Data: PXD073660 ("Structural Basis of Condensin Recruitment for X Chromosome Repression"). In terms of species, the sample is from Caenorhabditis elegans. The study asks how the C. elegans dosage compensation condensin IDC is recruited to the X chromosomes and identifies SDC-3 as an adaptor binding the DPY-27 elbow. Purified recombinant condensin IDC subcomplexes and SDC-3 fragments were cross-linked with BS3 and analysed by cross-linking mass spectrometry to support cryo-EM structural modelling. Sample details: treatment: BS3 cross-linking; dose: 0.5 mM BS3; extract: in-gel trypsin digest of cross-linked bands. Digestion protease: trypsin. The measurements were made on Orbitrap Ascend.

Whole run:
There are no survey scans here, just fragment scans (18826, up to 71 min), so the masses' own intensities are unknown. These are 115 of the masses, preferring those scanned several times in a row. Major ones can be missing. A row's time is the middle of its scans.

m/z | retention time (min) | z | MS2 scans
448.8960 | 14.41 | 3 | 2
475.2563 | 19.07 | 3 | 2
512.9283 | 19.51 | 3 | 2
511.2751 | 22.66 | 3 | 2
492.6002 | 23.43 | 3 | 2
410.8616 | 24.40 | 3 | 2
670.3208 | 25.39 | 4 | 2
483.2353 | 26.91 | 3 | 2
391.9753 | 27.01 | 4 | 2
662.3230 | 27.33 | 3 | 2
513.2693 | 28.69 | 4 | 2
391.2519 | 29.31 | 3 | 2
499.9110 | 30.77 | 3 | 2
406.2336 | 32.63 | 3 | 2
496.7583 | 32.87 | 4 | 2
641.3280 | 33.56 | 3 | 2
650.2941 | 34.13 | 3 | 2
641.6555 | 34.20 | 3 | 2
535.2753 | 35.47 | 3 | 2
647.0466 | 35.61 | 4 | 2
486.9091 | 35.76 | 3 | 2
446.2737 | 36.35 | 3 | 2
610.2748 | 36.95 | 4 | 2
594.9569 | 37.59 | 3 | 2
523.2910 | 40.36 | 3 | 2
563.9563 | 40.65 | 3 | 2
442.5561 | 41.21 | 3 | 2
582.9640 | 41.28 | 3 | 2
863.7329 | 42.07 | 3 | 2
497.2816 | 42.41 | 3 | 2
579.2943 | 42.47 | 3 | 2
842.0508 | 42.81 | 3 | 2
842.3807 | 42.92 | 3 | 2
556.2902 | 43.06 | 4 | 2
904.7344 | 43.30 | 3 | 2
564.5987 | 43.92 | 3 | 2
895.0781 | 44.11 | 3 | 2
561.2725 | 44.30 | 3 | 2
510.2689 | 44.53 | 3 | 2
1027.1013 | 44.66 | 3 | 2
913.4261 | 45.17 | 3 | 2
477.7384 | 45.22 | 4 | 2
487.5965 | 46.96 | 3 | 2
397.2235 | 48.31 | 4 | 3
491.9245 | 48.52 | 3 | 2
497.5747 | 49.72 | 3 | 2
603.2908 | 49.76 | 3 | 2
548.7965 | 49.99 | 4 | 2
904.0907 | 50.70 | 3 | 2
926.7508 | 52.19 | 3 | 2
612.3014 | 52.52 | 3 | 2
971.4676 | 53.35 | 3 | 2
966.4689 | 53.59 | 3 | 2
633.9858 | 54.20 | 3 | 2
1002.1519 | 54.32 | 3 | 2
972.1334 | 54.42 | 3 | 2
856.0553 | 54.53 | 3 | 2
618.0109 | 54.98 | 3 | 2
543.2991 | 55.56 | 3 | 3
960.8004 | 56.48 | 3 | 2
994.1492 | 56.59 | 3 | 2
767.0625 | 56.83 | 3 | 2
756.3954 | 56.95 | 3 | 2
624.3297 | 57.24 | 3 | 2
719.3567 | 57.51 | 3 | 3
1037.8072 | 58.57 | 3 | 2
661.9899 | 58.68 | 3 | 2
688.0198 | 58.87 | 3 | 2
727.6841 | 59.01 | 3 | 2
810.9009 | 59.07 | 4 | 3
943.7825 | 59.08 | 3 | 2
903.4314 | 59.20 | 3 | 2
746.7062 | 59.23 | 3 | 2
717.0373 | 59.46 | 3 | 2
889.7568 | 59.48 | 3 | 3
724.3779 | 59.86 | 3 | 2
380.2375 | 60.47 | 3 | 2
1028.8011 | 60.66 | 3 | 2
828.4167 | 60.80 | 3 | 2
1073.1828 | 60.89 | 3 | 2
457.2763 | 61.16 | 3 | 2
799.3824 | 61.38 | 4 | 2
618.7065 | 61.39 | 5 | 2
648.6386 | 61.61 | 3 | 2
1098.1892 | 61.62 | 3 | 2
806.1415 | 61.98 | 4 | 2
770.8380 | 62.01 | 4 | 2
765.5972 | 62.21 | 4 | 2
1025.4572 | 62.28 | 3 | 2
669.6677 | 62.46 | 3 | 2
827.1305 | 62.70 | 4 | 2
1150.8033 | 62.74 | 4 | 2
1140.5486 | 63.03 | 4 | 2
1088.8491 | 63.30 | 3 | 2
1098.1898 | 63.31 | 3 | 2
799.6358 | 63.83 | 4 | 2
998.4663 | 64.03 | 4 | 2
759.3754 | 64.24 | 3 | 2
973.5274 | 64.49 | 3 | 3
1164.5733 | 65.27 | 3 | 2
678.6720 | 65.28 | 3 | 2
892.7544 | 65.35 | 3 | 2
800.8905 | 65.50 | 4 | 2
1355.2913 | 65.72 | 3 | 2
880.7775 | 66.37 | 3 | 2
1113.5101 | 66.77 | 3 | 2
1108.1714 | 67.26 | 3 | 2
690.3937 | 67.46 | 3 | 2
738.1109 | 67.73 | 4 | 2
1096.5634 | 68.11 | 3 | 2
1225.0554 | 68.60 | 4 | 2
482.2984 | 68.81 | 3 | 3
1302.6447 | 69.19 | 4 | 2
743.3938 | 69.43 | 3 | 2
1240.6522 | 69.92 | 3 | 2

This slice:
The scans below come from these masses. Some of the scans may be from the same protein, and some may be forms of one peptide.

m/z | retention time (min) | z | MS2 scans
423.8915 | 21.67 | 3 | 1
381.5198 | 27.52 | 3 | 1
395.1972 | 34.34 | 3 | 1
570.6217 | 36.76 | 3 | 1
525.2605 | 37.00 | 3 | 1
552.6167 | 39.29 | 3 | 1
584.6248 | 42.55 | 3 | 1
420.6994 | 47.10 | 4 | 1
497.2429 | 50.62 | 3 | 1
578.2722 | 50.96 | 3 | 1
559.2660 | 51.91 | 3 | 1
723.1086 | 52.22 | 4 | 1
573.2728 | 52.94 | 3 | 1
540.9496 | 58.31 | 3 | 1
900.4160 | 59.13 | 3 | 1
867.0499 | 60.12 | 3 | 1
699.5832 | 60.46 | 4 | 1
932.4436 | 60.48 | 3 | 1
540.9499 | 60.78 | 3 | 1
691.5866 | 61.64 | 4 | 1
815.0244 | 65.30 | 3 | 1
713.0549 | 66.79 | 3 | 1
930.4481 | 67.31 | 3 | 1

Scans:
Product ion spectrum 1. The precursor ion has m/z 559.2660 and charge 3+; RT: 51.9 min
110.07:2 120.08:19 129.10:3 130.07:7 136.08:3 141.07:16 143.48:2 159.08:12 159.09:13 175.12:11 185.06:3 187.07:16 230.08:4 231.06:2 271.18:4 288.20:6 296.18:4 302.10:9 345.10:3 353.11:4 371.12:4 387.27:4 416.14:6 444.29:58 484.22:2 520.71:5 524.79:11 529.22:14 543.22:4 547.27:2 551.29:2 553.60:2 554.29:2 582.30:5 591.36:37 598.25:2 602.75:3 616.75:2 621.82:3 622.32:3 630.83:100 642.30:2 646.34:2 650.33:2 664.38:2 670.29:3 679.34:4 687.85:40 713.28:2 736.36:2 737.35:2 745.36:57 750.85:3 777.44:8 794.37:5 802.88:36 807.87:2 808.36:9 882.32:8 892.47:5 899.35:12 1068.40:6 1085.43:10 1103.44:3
Proposed peptide: ADDNPDRDWFGVIR (prob. 0.99)
Fragment annotation:
ion	m/z
y1 +R	175.12
y2 +I	288.20
y3 +V	387.27
y4 +G	444.29
y5 +F	591.36
y5^2	296.18
y6 +W	777.44
y7 +D	892.47
y8^2 +R	524.79
y9^2 +D	582.30
y10^2 +P	630.83
y11^2 +N	687.85
y12^2 +D	745.36
y13^2 +D	802.88
b2 +AD	187.07
b3 +D	302.10
b4 +N	416.14
b8	899.35
b9 +W	1085.43
b9^2	543.22
b10^2 +F	616.75
y2-17	271.18
y10-18^2	621.82
y10-17^2	622.32
y11-17^2	679.34
y12-18^2	736.36
y13-17^2	794.37
b8-17	882.32
b9-17	1068.40
a2	159.08
DN internal	230.08
DD internal	231.06
DDN internal	345.10
PDRD internal	484.22
PDRDW internal	670.29
immonium F	120.08
immonium W	159.09

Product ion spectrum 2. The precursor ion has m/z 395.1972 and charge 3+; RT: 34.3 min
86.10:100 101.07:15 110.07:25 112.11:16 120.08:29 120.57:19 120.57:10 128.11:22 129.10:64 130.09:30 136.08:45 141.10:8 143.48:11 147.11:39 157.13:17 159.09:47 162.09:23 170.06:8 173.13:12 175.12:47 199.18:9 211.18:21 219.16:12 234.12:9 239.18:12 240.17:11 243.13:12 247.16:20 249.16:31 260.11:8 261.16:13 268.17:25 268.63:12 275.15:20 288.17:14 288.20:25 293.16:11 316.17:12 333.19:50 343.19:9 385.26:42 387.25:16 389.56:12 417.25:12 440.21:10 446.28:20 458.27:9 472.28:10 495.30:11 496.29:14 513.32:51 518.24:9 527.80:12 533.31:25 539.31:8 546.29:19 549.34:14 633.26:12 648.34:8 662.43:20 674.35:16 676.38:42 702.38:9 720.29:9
Proposed peptide: [Acetyl]-IHQDDSLWK (prob. 0.90)
Fragment annotation:
ion	m/z
y1 +K	147.11
y2 +W	333.19
y3 +L	446.28
y4 +S	533.31
y5 +D	648.34
b2 +[Acetyl]-IH	293.16
b4^2 +QD	268.63
y1-18	129.10
y1-17	130.09
y2-17	316.17
b2-18	275.15
b4-18	518.24
b4-17^2	260.11
b5-18	633.26
b6-18	720.29
a1	128.11
immonium L/I	86.10
immonium Q	101.07
immonium H	110.07
immonium W	159.09

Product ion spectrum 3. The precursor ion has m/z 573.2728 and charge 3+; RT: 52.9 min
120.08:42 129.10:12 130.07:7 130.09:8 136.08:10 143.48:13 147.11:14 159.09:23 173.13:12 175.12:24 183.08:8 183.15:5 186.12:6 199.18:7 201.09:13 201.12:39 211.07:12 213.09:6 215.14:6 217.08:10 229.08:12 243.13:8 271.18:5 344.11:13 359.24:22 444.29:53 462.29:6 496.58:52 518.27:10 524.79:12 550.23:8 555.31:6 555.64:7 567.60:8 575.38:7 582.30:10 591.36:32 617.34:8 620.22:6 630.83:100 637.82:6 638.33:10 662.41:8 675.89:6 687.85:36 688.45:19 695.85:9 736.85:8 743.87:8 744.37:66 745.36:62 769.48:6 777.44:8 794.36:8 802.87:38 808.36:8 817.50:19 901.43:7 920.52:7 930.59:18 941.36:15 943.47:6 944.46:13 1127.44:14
Relative to scan 1, this peptide measures about 42.02 Da heavier. The peaks in common include that scan's y5, y6, y8^2, y9^2, y10^2, y11^2, y12^2 and y13^2. Shifted by that mass: scan 1's b3 to 344.11, b8 to 941.36, b9 to 1127.44.
Proposed peptide: [Acetyl]-ADDNPDRDWFGVIR (prob. 0.70)
Fragment annotation:
ion	m/z
y1 +R	175.12
y4 +GVI	444.29
y5 +F	591.36
y6 +W	777.44
y8^2 +RD	524.79
y9^2 +D	582.30
y10^2 +P	630.83
y11^2 +N	687.85
y12^2 +D	745.36
y13^2 +D	802.87
b2 +[Acetyl]-AD	229.08
b3 +D	344.11
b8	941.36
b9 +W	1127.44
y2-17	271.18
y12-17^2	736.85
y13-17^2	794.36
b2-18	211.07
a2	201.09
precursor-17^3	567.60
PD internal	213.09
immonium F	120.08
immonium W	159.09

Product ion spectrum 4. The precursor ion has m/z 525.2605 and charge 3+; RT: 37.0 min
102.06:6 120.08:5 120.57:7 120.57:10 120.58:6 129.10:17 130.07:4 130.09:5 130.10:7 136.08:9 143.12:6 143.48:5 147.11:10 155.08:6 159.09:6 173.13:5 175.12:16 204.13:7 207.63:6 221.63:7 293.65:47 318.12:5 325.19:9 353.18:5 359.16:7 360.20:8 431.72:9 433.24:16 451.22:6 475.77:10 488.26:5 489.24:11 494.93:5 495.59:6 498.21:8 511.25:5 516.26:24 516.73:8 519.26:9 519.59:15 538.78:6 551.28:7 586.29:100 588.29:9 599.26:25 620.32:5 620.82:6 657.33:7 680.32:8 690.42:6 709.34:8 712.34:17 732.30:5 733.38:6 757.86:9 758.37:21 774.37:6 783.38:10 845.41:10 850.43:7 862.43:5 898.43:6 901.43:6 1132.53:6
Proposed peptide: RREYWALTYC[Carbamidomethyl]R (prob. 0.99)
Fragment annotation:
ion	m/z
y1 +R	175.12
y3 +YC[Carbamidomethyl]	498.21
y4 +T	599.26
y5 +L	712.34
y6 +A	783.38
y8 +YW	1132.53
y10^2 +RE	709.34
b3^2 +RRE	221.63
b6 +YWA	862.43
b6^2	431.72
b7^2 +L	488.26
b8^2 +T	538.78
b9^2 +Y	620.32
y2-17	318.12
b4-17	588.29
b5-17	774.37
b6-17	845.41
precursor-18^3	519.26
precursor-17^3	519.59
immonium E	102.06
immonium Y	136.08
immonium W	159.09
b9^2 iso1	620.82

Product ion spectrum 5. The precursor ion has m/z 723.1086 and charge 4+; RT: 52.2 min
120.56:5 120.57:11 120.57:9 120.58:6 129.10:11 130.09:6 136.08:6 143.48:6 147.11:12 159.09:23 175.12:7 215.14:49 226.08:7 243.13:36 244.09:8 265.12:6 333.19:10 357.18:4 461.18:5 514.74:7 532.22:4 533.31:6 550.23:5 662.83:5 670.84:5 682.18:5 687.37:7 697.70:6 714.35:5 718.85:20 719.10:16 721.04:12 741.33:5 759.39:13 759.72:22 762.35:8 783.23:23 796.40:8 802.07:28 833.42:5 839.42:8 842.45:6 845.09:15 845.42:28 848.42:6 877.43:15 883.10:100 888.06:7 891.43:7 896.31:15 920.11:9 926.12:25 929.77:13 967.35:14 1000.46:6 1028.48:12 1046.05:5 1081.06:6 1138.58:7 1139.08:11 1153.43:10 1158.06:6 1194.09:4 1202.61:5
Relative to scan 2, the neutral mass is about 1705.84 Da heavier. Recurring here: scan 2's y1, y2 and y4.
Proposed peptide: LENEQDAYSRPLFK[Carbamidomethyl]IHQDDSLWK (prob. 0.65)
Fragment annotation:
ion	m/z
y1 +K	147.11
y2 +W	333.19
y4 +SL	533.31
y7 +QDD	891.43
y8 +H	1028.48
y8^2	514.74
y13^2	842.45
y17^2	1081.06
y17^3	721.04
y18^2 +D	1138.58
y18^3	759.39
y19^2 +Q	1202.61
y19^3	802.07
y20^3 +E	845.09
y21^3 +N	883.10
y22^3 +E	926.12
b2 +LE	243.13
b3 +N	357.18
y1-18	129.10
y1-17	130.09
y19-17^2	1194.09
a2	215.14
precursor-17^4	718.85
EN-18 internal	226.08
EN internal	244.09
immonium Y	136.08
immonium W	159.09
precursor-17^4 iso1	719.10
y18^3 iso1	759.72
y20^3 iso1	845.42
y18^2 iso1	1139.08

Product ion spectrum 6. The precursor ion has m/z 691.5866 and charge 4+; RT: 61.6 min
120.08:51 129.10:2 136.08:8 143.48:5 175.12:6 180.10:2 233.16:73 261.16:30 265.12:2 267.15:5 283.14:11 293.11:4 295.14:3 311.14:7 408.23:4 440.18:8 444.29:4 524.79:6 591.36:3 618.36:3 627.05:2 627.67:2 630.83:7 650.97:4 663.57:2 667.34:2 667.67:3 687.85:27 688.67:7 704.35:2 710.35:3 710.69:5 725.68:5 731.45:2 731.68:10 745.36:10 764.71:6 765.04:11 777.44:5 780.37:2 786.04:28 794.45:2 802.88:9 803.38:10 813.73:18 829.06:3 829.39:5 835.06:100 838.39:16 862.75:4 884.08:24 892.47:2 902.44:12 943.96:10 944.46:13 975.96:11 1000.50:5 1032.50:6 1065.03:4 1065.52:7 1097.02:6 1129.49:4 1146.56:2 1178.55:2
Against scan 1, the neutral mass is about 1087.54 Da heavier. Shared peaks include that scan's y5, y6, y7, y8^2, y10^2, y11^2, y12^2 and y13^2.
Proposed peptide: LFFYEIM[Oxidation]KADDNPDRDWFGVIR (prob. 0.99)
Fragment annotation:
ion	m/z
y1 +R	175.12
y4 +GVI	444.29
y5 +F	591.36
y6 +W	777.44
y7 +D	892.47
y8^2 +R	524.79
y10^2 +PD	630.83
y11^2 +N	687.85
y12^2 +D	745.36
y13^2 +D	802.88
y14^2 +A	838.39
y15^2 +K	902.44
y16^2 +M[Oxidation]	975.96
y16^3	650.97
y17^2 +I	1032.50
y17^3	688.67
y18^2 +E	1097.02
y18^3	731.68
y19^2 +Y	1178.55
y19^3	786.04
y20^3 +F	835.06
y21^3 +F	884.08
b2 +LF	261.16
b3 +F	408.23
y9-17	1146.56
y14-18^2	829.39
y16-64^2	943.96
y17-64^2	1000.50
y18-64^2	1065.03
a2	233.16
YE-28 internal	265.12
FF-28 internal	267.15
FY-28 internal	283.14
YE internal	293.11
FF internal	295.14
FY internal	311.14
FYE internal	440.18
immonium F	120.08
immonium Y	136.08
y13^2 iso1	803.38
y16-64^2 iso1	944.46
y18-64^2 iso1	1065.52

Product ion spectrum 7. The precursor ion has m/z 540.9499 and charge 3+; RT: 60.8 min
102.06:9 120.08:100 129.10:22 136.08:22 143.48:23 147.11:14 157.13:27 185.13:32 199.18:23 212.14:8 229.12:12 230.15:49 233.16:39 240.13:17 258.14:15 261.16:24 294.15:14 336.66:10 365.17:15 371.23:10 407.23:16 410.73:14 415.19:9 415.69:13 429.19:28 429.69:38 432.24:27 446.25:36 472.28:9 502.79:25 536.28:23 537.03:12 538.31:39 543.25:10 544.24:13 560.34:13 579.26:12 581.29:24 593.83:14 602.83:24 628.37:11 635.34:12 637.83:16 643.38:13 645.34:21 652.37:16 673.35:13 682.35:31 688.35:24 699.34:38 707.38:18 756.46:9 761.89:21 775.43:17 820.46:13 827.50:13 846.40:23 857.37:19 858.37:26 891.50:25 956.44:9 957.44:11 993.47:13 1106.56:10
Proposed peptide: [Carbamidomethyl]-SIEKLFFYEIM[Oxidation]K (prob. 0.70)
Fragment annotation:
ion	m/z
y1 +K	147.11
y2 +M[Oxidation]	294.15
y3 +I	407.23
y4 +E	536.28
y5 +Y	699.34
y6 +F	846.40
y7 +F	993.47
y8 +L	1106.56
y10^2 +EK	682.35
b2 +[Carbamidomethyl]-SI	258.14
b5 +EKL	628.37
b6 +F	775.43
y1-18	129.10
y4-64	472.28
y5-64	635.34
y6-17^2	415.19
y10-18^2	673.35
b2-18	240.13
a2	230.15
IEK internal	371.23
immonium E	102.06
immonium F	120.08
immonium Y	136.08

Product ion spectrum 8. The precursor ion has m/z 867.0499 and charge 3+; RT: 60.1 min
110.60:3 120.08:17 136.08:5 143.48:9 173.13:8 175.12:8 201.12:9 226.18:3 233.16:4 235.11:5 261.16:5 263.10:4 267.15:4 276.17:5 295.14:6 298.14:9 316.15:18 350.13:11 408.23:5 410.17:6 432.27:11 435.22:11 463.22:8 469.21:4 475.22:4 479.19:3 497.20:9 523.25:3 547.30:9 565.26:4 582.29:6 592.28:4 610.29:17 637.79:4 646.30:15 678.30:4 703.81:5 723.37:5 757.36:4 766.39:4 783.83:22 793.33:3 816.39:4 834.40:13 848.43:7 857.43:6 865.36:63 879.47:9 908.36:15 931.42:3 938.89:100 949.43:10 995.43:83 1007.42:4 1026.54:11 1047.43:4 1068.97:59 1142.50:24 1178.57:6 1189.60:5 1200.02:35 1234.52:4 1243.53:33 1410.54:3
Proposed peptide: unknown

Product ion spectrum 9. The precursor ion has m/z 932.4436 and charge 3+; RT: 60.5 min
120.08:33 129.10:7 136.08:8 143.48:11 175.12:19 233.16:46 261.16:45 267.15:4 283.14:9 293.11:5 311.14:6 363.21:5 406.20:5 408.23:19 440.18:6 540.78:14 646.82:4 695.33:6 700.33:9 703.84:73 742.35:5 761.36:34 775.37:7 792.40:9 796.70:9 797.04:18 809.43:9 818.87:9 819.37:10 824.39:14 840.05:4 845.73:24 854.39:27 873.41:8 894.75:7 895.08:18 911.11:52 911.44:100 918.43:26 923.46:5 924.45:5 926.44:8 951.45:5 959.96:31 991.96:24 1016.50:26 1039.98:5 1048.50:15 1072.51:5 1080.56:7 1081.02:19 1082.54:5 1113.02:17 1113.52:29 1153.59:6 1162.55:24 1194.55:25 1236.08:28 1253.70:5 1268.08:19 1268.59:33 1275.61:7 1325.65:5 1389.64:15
Against scan 6, this peptide measures about 31.99 Da heavier. The peaks in common include that scan's b2, b3 and y1. Moved by the same mass, divided by the ion's charge: scan 6's y6 to 809.43, y7 to 924.45, y8^2 to 540.78, y10^2 to 646.82, y11^2 to 703.84.
Proposed peptide: LFFYEIM[Oxidation]KADDNPDRDW[Dioxidation]FGVIR (prob. 0.85)
Fragment annotation:
ion	m/z
y1 +R	175.12
y6	809.43
y7 +D	924.45
y8 +R	1080.56
y8^2	540.78
y10^2 +PD	646.82
y11^2 +N	703.84
y12^2 +D	761.36
y13^2 +D	818.87
y14^2 +A	854.39
y15^2 +K	918.43
y16^2 +M[Oxidation]	991.96
y17^2 +I	1048.50
y18^2 +E	1113.02
y19^2 +Y	1194.55
y19^3	796.70
y20^2 +F	1268.08
y20^3	845.73
y21^3 +F	894.75
b2 +LF	261.16
b3 +F	408.23
b5 +YE	700.33
b11	1389.64
b11^2	695.33
y6-17	792.40
y10-17	1275.61
y16-64^2	959.96
y17-64^2	1016.50
y17-17^2	1039.98
y18-64^2	1081.02
y19-64^2	1162.55
y20-64^2	1236.08
b11-64	1325.65
a2	233.16
precursor-64^3	911.11
precursor-18^3	926.44
FY-28 internal	283.14
YE internal	293.11
FY internal	311.14
YEI internal	406.20
FYE internal	440.18
immonium F	120.08
immonium Y	136.08
y19^3 iso1	797.04
y13^2 iso1	819.37
y21^3 iso1	895.08
precursor-64^3 iso1	911.44
y18^2 iso1	1113.52
y20^2 iso1	1268.59

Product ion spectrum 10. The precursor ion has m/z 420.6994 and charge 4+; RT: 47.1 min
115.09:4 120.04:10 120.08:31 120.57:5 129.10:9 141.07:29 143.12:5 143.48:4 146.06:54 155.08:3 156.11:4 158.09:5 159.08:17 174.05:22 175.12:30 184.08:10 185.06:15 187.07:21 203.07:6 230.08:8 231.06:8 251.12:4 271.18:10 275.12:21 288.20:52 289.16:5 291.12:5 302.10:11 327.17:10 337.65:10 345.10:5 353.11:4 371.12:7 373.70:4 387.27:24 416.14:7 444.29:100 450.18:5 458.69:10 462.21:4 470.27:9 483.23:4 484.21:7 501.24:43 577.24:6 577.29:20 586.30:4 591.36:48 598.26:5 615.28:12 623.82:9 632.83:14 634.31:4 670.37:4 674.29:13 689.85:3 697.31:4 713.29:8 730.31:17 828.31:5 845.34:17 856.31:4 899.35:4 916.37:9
Compared with scan 1, this peptide measures about 3.99 Da heavier. Recurring here: scan 1's b3, b4, b8, y1, y2, y3, y4 and y5. Shifted by that mass, divided by the ion's charge: scan 1's y10^2 to 632.83, y11^2 to 689.85.
Proposed peptide: ADDNPDRDW[Trp->Kynurenin]FGVIR (prob. 0.90)
Fragment annotation:
ion	m/z
y1 +R	175.12
y2 +I	288.20
y3 +V	387.27
y4 +G	444.29
y5 +F	591.36
y10^2	632.83
y11^2 +N	689.85
b2 +AD	187.07
b3 +D	302.10
b4 +N	416.14
b8	899.35
b8^2	450.18
y1-17	158.09
y2-17	271.18
y10-18^2	623.82
a2	159.08
DD-28 internal	203.07
DN internal	230.08
DD internal	231.06
DDN internal	345.10
RDW[Trp->Kynurenin] internal	462.21
NPDR internal	483.23
PDRD internal	484.21
DRDW[Trp->Kynurenin] internal	577.24
PDRDW[Trp->Kynurenin] internal	674.29
immonium F	120.08

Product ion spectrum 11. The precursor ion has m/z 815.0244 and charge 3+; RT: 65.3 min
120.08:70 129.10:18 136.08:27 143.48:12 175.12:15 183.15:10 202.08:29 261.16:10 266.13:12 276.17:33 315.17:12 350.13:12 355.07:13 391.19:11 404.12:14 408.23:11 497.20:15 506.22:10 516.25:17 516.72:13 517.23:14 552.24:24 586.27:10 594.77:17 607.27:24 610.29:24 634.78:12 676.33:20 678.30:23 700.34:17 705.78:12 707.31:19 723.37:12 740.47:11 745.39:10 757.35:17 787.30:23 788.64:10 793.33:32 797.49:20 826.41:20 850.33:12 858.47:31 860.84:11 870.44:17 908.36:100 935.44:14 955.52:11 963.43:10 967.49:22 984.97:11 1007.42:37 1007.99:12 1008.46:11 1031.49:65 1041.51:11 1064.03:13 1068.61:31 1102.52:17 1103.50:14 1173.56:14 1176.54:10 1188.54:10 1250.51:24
Proposed peptide: ISDFFLFYC[Carbamidomethyl]DQVDDATDDTR (prob. 0.90)
Fragment annotation:
ion	m/z
y1 +R	175.12
y2 +T	276.17
y3 +D	391.19
y4 +D	506.22
y5 +T	607.27
y7 +DA	793.33
y8 +D	908.36
y11 +DQV	1250.51
y12^2 +C[Carbamidomethyl]	705.78
y13^2 +Y	787.30
y14^2 +F	860.84
b5	610.29
b6 +L	723.37
b7 +F	870.44
FL internal	261.16
SDF internal	350.13
C[Carbamidomethyl]DQ internal	404.12
FFL internal	408.23
SDFF internal	497.20
immonium F	120.08
immonium Y	136.08

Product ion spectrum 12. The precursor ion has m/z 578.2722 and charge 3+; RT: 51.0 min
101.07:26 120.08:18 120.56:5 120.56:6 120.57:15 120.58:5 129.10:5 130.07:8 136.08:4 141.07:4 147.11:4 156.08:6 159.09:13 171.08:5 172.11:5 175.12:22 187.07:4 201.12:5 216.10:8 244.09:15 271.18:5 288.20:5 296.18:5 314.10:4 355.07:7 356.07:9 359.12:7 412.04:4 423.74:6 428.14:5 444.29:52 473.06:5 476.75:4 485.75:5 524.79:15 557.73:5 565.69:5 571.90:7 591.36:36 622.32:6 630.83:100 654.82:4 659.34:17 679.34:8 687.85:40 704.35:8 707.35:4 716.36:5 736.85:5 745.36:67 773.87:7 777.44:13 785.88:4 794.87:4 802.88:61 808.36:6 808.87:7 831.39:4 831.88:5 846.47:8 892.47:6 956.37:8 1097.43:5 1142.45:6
Proposed peptide: [Carbamidomethyl]-ADDNPDRDWFGVIR (prob. 0.50); or AD[Carbamidomethyl]DNPDRDWFGVIR (prob. 0.20)
Fragment annotation (best match):
ion	m/z
y1 +R	175.12
y2 +I	288.20
y4 +GV	444.29
y5 +F	591.36
y5^2	296.18
y6 +W	777.44
y7 +D	892.47
y8^2 +R	524.79
y10^2 +PD	630.83
y11^2 +N	687.85
y12^2 +D	745.36
y13^2 +D	802.88
b2 +[Carbamidomethyl]-AD	244.09
b3 +D	359.12
b8	956.37
b9 +W	1142.45
y2-17	271.18
y10-17^2	622.32
y11-17^2	679.34
y12-17^2	736.85
a1	101.07
a2	216.10
immonium F	120.08
immonium W	159.09

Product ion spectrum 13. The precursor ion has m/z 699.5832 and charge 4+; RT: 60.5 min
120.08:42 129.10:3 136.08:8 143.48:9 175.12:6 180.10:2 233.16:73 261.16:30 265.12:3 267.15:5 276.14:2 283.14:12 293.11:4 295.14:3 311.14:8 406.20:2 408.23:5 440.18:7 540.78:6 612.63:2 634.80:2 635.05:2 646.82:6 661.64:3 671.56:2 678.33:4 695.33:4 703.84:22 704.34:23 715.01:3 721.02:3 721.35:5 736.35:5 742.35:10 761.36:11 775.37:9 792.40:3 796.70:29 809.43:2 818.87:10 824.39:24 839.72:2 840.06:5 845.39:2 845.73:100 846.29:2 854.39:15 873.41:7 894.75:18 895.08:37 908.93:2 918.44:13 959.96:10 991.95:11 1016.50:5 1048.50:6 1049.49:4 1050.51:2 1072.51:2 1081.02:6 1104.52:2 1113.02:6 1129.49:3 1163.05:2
Same neutral mass as scan 9, in a different charge state and at about the same time. Recurring here: that scan's y14^2, y15^2, y16^2, y17^2, y18^2, y19^3, y20^3 and y21^3.
Proposed peptide: LFFYEIM[Oxidation]KADDNPDRDW[Dioxidation]FGVIR (prob. 0.85)
Fragment annotation:
ion	m/z
y1 +R	175.12
y6	809.43
y8^2 +RD	540.78
y10^2 +PD	646.82
y11^2 +N	703.84
y12^2 +D	761.36
y13^2 +D	818.87
y14^2 +A	854.39
y15^2 +K	918.44
y15^3	612.63
y16^2 +M[Oxidation]	991.95
y16^3	661.64
y17^2 +I	1048.50
y18^2 +E	1113.02
y18^3	742.35
y19^3 +Y	796.70
y20^3 +F	845.73
y21^3 +F	894.75
b2 +LF	261.16
b3 +F	408.23
y6-17	792.40
y16-64^2	959.96
y17-64^2	1016.50
y18-64^2	1081.02
a2	233.16
YE-28 internal	265.12
FF-28 internal	267.15
M[Oxidation]K internal	276.14
FY-28 internal	283.14
YE internal	293.11
FF internal	295.14
FY internal	311.14
YEI internal	406.20
FYE internal	440.18
immonium F	120.08
immonium Y	136.08
y11^2 iso1	704.34
y21^3 iso1	895.08

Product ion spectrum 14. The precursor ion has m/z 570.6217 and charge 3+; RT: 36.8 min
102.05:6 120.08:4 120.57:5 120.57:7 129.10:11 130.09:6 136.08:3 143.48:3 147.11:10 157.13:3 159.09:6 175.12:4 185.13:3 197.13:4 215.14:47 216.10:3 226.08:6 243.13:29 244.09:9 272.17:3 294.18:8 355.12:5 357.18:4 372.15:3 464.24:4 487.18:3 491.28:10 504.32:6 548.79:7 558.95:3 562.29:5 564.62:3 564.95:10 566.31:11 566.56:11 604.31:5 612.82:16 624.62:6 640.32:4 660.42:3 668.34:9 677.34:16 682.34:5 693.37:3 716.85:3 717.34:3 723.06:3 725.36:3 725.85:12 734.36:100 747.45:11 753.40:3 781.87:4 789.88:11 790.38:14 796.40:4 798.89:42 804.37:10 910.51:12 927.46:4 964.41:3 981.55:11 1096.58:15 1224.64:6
Proposed peptide: LENEQDAYSRPLFK (prob. 0.99)
Fragment annotation:
ion	m/z
y1 +K	147.11
y2 +F	294.18
y4 +PL	504.32
y5 +R	660.42
y6 +S	747.45
y7 +Y	910.51
y8 +A	981.55
y8^2	491.28
y9 +D	1096.58
y9^2	548.79
y10 +Q	1224.64
y10^2	612.82
y11^2 +E	677.34
y12^2 +N	734.36
y13^2 +E	798.89
b2 +LE	243.13
b3 +N	357.18
y1-18	129.10
y1-17	130.09
y10-17^2	604.31
y11-18^2	668.34
y12-18^2	725.36
y12-17^2	725.85
y13-18^2	789.88
y13-17^2	790.38
a2	215.14
precursor-18^3	564.62
precursor-17^3	564.95
EN-28 internal	216.10
EN-18 internal	226.08
EN internal	244.09
NEQ internal	372.15
NEQD internal	487.18
immonium E	102.05
immonium F	120.08
immonium Y	136.08

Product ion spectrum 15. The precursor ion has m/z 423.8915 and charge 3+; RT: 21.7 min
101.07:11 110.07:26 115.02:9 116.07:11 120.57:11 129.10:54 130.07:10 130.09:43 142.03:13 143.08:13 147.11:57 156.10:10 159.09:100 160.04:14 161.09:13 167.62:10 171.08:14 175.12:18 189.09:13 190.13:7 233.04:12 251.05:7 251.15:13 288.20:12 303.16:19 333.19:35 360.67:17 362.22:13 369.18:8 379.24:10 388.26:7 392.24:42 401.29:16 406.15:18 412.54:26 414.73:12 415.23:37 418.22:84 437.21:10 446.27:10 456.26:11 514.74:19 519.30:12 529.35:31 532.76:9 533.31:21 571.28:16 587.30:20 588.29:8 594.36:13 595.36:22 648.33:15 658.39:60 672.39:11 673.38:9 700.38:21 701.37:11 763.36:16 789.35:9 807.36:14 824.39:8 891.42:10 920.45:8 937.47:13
Against scan 2, the neutral mass is about 86.08 Da heavier. Shared peaks include scan 2's y1, y2, y3, y4 and y5. Shifted by that mass: that scan's b2 to 379.24 (b3 here).
Proposed peptide: KIHQDDSLWK (prob. 0.99)
Fragment annotation:
ion	m/z
y1 +K	147.11
y2 +W	333.19
y3 +L	446.27
y4 +S	533.31
y5 +D	648.33
y6 +D	763.36
y7 +Q	891.42
y8^2 +H	514.74
y9^2 +I	571.28
b3 +KIH	379.24
b3^2	190.13
b6^2 +QDD	369.18
b7 +S	824.39
b8 +L	937.47
y1-18	129.10
y1-17	130.09
y7-18^2	437.21
b3-17	362.22
b5-17^2	303.16
b6-17^2	360.67
b7-17	807.36
b8-17	920.45
precursor-17^3	418.22
IH internal	251.15
immonium Q	101.07
immonium H	110.07
immonium W	159.09

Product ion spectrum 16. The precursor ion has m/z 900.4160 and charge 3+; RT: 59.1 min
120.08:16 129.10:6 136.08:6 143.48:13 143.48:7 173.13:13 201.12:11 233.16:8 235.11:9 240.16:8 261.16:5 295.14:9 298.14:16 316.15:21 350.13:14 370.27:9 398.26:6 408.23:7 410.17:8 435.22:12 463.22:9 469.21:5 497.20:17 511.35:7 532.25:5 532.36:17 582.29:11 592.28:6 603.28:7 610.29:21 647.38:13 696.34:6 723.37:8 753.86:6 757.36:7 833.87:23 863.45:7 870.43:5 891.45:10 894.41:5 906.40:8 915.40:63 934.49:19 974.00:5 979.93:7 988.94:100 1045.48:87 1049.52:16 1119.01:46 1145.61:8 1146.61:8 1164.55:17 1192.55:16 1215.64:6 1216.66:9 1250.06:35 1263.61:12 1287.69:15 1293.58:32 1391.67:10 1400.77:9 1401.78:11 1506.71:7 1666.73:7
Against scan 11, this peptide measures about 256.17 Da heavier. Shared peaks include scan 11's b5, b6 and b7. Shifted by that mass: that scan's y3 to 647.38 (y5 here), y5 to 863.45 (y7 here), y7 to 1049.52 (y9 here), y8 to 1164.55 (y10 here), y11 to 1506.71 (y13 here).
Proposed peptide: ISDFFLFYC[Carbamidomethyl]DQVDDATDDTRKK (prob. 0.99)
Fragment annotation:
ion	m/z
y4	532.36
y5 +D	647.38
y7 +TD	863.45
y8 +A	934.49
y9 +D	1049.52
y10 +D	1164.55
y11 +V	1263.61
y12 +Q	1391.67
y12^2	696.34
y13 +D	1506.71
y13^2	753.86
y14 +C[Carbamidomethyl]	1666.73
y14^2	833.87
y15^2 +Y	915.40
y16^2 +F	988.94
y17^2 +L	1045.48
y18^2 +F	1119.01
y19^2 +F	1192.55
y20^2 +D	1250.06
y21^2 +S	1293.58
b2 +IS	201.12
b3 +D	316.15
b4 +F	463.22
b5 +F	610.29
b6 +L	723.37
b7 +F	870.43
y1-18	129.10
y15-18^2	906.40
y16-18^2	979.93
b3-18	298.14
b5-18	592.28
a2	173.13
a4	435.22
a5	582.29
precursor-18^3	894.41
FL-28 internal	233.16
FL internal	261.16
FF internal	295.14
SDF internal	350.13
FFL internal	408.23
DFF internal	410.17
SDFF internal	497.20
immonium F	120.08
immonium Y	136.08

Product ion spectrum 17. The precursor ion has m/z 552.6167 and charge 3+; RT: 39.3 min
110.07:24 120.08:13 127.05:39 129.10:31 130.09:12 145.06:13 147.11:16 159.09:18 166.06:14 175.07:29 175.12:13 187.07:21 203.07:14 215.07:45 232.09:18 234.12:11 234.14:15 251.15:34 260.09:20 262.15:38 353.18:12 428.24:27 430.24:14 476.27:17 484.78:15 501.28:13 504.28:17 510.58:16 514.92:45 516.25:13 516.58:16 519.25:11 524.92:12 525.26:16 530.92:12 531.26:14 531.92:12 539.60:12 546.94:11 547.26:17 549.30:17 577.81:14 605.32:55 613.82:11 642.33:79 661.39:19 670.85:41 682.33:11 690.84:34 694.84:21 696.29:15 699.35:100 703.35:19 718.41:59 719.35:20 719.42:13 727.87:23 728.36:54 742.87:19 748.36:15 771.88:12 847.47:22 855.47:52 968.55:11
Proposed peptide: IHQDDSLWK[Carbamidomethyl]SIEK (prob. 0.90)
Fragment annotation:
ion	m/z
y1 +K	147.11
y4 +SIE	476.27
y5 +K[Carbamidomethyl]	661.39
y6 +W	847.47
y11^2	703.35
y12^2 +H	771.88
y12^3	514.92
b2 +IH	251.15
b6	696.29
b11^2	690.84
y1-18	129.10
y1-17	130.09
y11-17^2	694.84
b11-17^2	682.33
precursor-17^3	546.94
immonium H	110.07
immonium W	159.09

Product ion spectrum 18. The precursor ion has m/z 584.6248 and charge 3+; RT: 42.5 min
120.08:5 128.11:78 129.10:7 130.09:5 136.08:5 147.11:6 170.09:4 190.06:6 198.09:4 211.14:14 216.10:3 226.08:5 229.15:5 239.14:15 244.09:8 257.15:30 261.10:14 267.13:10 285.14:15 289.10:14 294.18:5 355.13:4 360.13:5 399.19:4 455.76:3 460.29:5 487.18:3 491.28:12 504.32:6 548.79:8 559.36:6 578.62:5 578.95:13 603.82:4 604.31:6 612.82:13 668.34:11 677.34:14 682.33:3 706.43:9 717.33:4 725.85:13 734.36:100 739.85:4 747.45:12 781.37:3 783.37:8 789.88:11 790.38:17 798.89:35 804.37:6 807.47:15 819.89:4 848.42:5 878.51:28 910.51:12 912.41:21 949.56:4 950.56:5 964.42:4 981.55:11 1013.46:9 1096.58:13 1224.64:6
Against scan 14, the neutral mass is about 42.01 Da heavier. The peaks in common include scan 14's y8^2, y9, y9^2, y10, y10^2, y11^2, y12^2 and y13^2. Moved by the same mass: scan 14's b2 to 285.14, b3 to 399.19.
Proposed peptide: [Acetyl]-LENEQDAYSRPLFK (prob. 0.70)
Fragment annotation:
ion	m/z
y1 +K	147.11
y2 +F	294.18
y4 +PL	504.32
y6 +SR	747.45
y7 +Y	910.51
y7^2	455.76
y8 +A	981.55
y8^2	491.28
y9 +D	1096.58
y9^2	548.79
y10 +Q	1224.64
y10^2	612.82
y11^2 +E	677.34
y12^2 +N	734.36
y13^2 +E	798.89
b2 +[Acetyl]-LE	285.14
b3 +N	399.19
y1-18	129.10
y1-17	130.09
y10-18^2	603.82
y10-17^2	604.31
y11-18^2	668.34
y12-17^2	725.85
y13-18^2	789.88
y13-17^2	790.38
b2-18	267.13
a1	128.11
a2	257.15
precursor-18^3	578.62
precursor-17^3	578.95
PL internal	211.14
EN-28 internal	216.10
EN-18 internal	226.08
EN internal	244.09
NEQD internal	487.18
immonium F	120.08
immonium Y	136.08

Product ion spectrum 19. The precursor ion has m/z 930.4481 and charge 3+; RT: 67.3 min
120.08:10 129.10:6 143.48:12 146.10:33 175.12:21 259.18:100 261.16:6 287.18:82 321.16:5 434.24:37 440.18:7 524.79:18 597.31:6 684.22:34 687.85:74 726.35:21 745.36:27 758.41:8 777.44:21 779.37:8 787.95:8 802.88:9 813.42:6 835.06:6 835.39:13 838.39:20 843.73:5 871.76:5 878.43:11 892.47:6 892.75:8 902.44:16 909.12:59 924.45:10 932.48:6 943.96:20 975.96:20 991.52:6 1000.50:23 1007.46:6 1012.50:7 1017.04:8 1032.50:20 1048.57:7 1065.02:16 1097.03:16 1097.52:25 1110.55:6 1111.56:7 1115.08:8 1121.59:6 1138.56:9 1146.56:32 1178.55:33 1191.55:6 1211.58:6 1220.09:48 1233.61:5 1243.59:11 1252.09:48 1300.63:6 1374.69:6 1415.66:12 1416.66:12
Relative to scan 6, this peptide measures about 26.01 Da heavier. Shared peaks include scan 6's y13^2, y14^2, y15^2, y16^2, y17^2, y18^2, y19^2 and y20^3. Moved by the same mass: that scan's b3 to 434.24.
Proposed peptide: [Delta:H(2)C(2)]-LFFYEIM[Oxidation]KADDNPDRDWFGVIR (prob. 0.85)
Fragment annotation:
ion	m/z
y1 +R	175.12
y6	777.44
y7 +D	892.47
y8 +R	1048.57
y8^2	524.79
y11 +NPD	1374.69
y11^2	687.85
y12^2 +D	745.36
y13^2 +D	802.88
y14^2 +A	838.39
y15^2 +K	902.44
y16^2 +M[Oxidation]	975.96
y17^2 +I	1032.50
y18^2 +E	1097.03
y19^2 +Y	1178.55
y20^2 +F	1252.09
y20^3	835.06
b2 +[Delta:H(2)C(2)]-LF	287.18
b3 +F	434.24
b4 +Y	597.31
b5 +E	726.35
b10	1300.63
b11 +D	1415.66
y16-64^2	943.96
y17-64^2	1000.50
y18-64^2	1065.02
y19-64^2	1146.56
y20-64^2	1220.09
y20-17^2	1243.59
a2	259.18
precursor-64^3	909.12
precursor-18^3	924.45
FYE internal	440.18
immonium F	120.08
y20^3 iso1	835.39
y18^2 iso1	1097.52
b11 iso1	1416.66

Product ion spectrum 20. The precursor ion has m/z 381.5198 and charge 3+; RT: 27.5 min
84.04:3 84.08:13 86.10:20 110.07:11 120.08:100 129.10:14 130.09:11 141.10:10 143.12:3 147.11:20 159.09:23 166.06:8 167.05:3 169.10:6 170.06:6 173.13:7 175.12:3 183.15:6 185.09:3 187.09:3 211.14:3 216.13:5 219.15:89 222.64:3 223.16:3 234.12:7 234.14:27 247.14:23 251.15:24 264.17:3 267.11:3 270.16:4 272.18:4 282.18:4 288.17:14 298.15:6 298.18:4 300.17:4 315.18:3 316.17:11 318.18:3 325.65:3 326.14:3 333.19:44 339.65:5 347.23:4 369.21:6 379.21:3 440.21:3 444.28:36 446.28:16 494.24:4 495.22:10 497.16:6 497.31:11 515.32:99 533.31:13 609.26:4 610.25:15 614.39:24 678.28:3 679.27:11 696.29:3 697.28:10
Compared with scan 2, the neutral mass is about 41.03 Da lighter. The peaks in common include that scan's y1, y2, y3 and y4.
Proposed peptide: IHQ[Deamidated]DDSLWK (prob. 0.75)
Fragment annotation:
ion	m/z
y1 +K	147.11
y2 +W	333.19
y3 +L	446.28
y4 +S	533.31
b2 +IH	251.15
b4 +Q[Deamidated]D	495.22
b5 +D	610.25
b6 +S	697.28
y1-18	129.10
y1-17	130.09
y2-18	315.18
y2-17	316.17
b6-18	679.27
a2	223.16
HQ[Deamidated]DD internal	497.16
immonium K-17	84.08
immonium L/I	86.10
immonium H	110.07
immonium W	159.09

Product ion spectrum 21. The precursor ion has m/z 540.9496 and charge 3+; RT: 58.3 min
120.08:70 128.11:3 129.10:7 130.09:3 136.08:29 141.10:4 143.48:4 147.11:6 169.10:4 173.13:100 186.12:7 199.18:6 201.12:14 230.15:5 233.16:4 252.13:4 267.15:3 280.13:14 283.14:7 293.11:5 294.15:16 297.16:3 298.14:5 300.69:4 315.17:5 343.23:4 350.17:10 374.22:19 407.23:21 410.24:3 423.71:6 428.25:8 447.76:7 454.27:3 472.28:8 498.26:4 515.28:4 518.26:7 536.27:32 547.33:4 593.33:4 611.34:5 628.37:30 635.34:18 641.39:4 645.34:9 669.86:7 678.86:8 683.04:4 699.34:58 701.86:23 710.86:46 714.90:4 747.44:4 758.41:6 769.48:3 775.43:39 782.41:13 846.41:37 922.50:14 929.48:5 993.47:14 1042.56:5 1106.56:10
Proposed peptide: SIEK[Carbamidomethyl]LFFYEIM[Oxidation]K (prob. 0.55); or SIE[Carbamidomethyl]KLFFYEIM[Oxidation]K (prob. 0.20)
Fragment annotation (best match):
ion	m/z
y1 +K	147.11
y2 +M[Oxidation]	294.15
y3 +I	407.23
y4 +E	536.27
y5 +Y	699.34
y5^2	350.17
y6 +F	846.41
y6^2	423.71
y7 +F	993.47
y8 +L	1106.56
y10^2 +EK[Carbamidomethyl]	710.86
b2 +SI	201.12
b4 +EK[Carbamidomethyl]	515.28
b5 +L	628.37
b6 +F	775.43
b7 +F	922.50
y1-18	129.10
y1-17	130.09
y2-64	230.15
y3-64	343.23
y4-64	472.28
y4-18	518.26
y5-64	635.34
y6-64	782.41
y7-64	929.48
y8-64	1042.56
y10-64^2	678.86
y10-18^2	701.86
b4-17	498.26
b5-17	611.34
b6-17	758.41
a2	173.13
a6	747.44
YE internal	293.11
EK[Carbamidomethyl]-18 internal	297.16
EK[Carbamidomethyl] internal	315.17
IEK[Carbamidomethyl]-18 internal	410.24
IEK[Carbamidomethyl] internal	428.25
immonium F	120.08
immonium Y	136.08

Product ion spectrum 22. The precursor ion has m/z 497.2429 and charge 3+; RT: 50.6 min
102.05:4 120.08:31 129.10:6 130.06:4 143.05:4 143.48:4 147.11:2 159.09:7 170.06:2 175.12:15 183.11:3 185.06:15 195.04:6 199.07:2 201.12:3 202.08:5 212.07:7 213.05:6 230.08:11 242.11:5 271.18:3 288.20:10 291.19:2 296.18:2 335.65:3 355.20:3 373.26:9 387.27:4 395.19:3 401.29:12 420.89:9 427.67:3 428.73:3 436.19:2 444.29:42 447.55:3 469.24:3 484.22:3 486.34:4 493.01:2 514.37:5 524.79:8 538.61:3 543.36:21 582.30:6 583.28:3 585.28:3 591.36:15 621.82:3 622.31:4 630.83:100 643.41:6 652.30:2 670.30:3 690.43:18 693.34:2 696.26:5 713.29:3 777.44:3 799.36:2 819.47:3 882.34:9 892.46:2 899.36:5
Relative to scan 1, this peptide measures about 186.07 Da lighter. Recurring here: that scan's y4, y5, y5^2, y6, y7, y8^2, y9^2 and y10^2. Shifted by that mass: scan 1's b4 to 230.08 (b2 here), b8 to 713.29 (b6 here), b9 to 899.36 (b7 here).
Proposed peptide: DNPDRDWFGVIR (prob. 0.99)
Fragment annotation:
ion	m/z
y1 +R	175.12
y2 +I	288.20
y3 +V	387.27
y4 +G	444.29
y5 +F	591.36
y5^2	296.18
y6 +W	777.44
y7 +D	892.46
y8^2 +R	524.79
y9^2 +D	582.30
y10^2 +P	630.83
y10^3	420.89
b2 +DN	230.08
b6	713.29
b7 +W	899.36
y2-17	271.18
y10-18^2	621.82
y10-17^2	622.31
b2-18	212.07
b2-17	213.05
b6-17	696.26
b7-17	882.34
a2	202.08
PDRD internal	484.22
PDRDW internal	670.30
immonium F	120.08
immonium W	159.09

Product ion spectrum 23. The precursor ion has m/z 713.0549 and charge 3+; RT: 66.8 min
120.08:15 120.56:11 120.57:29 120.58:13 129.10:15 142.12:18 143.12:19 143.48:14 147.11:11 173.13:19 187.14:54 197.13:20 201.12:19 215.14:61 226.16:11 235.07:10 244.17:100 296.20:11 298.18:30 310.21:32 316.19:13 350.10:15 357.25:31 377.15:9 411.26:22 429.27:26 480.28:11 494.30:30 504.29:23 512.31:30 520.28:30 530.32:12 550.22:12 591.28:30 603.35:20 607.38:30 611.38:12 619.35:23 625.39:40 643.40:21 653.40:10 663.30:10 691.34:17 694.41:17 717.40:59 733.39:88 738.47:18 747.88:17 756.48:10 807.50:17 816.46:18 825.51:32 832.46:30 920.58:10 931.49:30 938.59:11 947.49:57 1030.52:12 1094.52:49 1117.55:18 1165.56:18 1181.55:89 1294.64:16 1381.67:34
Proposed peptide: LTITTILSLSM[Oxidation]DVNVM[Dioxidation]LPK (prob. 0.90)
Fragment annotation:
ion	m/z
y1 +K	147.11
y2 +P	244.17
y3 +L	357.25
y4 +M[Dioxidation]	520.28
y5 +V	619.35
y6 +N	733.39
y7 +V	832.46
y8 +D	947.49
y9 +M[Oxidation]	1094.52
y10 +S	1181.55
y10^2	591.28
y11 +L	1294.64
y12 +S	1381.67
y12^2	691.34
y13^2 +L	747.88
b2 +LT	215.14
b4 +IT	429.27
b5 +T	530.32
b6 +I	643.40
b7 +L	756.48
y1-18	129.10
y2-18	226.16
y9-64	1030.52
y10-64	1117.55
b2-18	197.13
b3-18	310.21
b4-18	411.26
b5-18	512.31
b6-18	625.39
b7-18	738.47
b8-18	825.51
b9-18	938.59
a2	187.14
LS-28 internal	173.13
LS internal	201.12
SM[Oxidation] internal	235.07
TIT-18 internal	298.18
TIT internal	316.19
SM[Oxidation]D internal	350.10
NVM[Dioxidation] internal	377.15

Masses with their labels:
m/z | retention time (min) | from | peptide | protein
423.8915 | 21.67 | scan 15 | KIHQDDSLWK | dpy-28
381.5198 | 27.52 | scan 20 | IHQ[Deamidated]DDSLWK (uncertain) | dpy-28, if the peptide is right
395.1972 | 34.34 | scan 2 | [Acetyl]-IHQDDSLWK | dpy-28
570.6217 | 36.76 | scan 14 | LENEQDAYSRPLFK | dpy-28
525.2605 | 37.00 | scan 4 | RREYWALTYC[Carbamidomethyl]R | dpy-28
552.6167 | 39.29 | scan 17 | IHQDDSLWK[Carbamidomethyl]SIEK | dpy-28
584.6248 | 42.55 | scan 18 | [Acetyl]-LENEQDAYSRPLFK (uncertain) | dpy-28, if the peptide is right
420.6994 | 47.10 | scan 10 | ADDNPDRDW[Trp->Kynurenin]FGVIR | dpy-28
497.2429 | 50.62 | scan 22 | DNPDRDWFGVIR | dpy-28
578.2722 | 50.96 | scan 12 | [Carbamidomethyl]-ADDNPDRDWFGVIR (only a guess) | dpy-28, if the peptide is right
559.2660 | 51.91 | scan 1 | ADDNPDRDWFGVIR | dpy-28
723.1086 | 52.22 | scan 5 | LENEQDAYSRPLFK[Carbamidomethyl]IHQDDSLWK (uncertain) | dpy-28, if the peptide is right
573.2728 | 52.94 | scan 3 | [Acetyl]-ADDNPDRDWFGVIR (uncertain) | dpy-28, if the peptide is right
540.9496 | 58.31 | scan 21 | SIEK[Carbamidomethyl]LFFYEIM[Oxidation]K (uncertain) | dpy-28, if the peptide is right
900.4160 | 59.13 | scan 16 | ISDFFLFYC[Carbamidomethyl]DQVDDATDDTRKK | dpy-28
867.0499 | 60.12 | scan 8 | unlabelled | -
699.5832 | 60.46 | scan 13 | LFFYEIM[Oxidation]KADDNPDRDW[Dioxidation]FGVIR | dpy-28
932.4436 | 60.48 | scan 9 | LFFYEIM[Oxidation]KADDNPDRDW[Dioxidation]FGVIR | dpy-28
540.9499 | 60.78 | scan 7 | [Carbamidomethyl]-SIEKLFFYEIM[Oxidation]K (uncertain) | dpy-28, if the peptide is right
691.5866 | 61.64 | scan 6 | LFFYEIM[Oxidation]KADDNPDRDWFGVIR | dpy-28
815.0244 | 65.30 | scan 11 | ISDFFLFYC[Carbamidomethyl]DQVDDATDDTR | dpy-28
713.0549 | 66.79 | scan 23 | LTITTILSLSM[Oxidation]DVNVM[Dioxidation]LPK | dpy-28
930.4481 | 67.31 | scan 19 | [Delta:H(2)C(2)]-LFFYEIM[Oxidation]KADDNPDRDWFGVIR | dpy-28

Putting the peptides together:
- Scans 1, 2, 4, 6, 9, 10, 11, 13, 14, 15, 16, 17, 19, 22 and 23: 11 peptides of Condensin complex subunit 1 (dpy-28, Q9U2M1). These scans cover residues 905-972, 984-1005 and 1010-1020 of its 1499 residues. Scans 3, 5, 7, 12, 18, 20 and 21 may belong here too.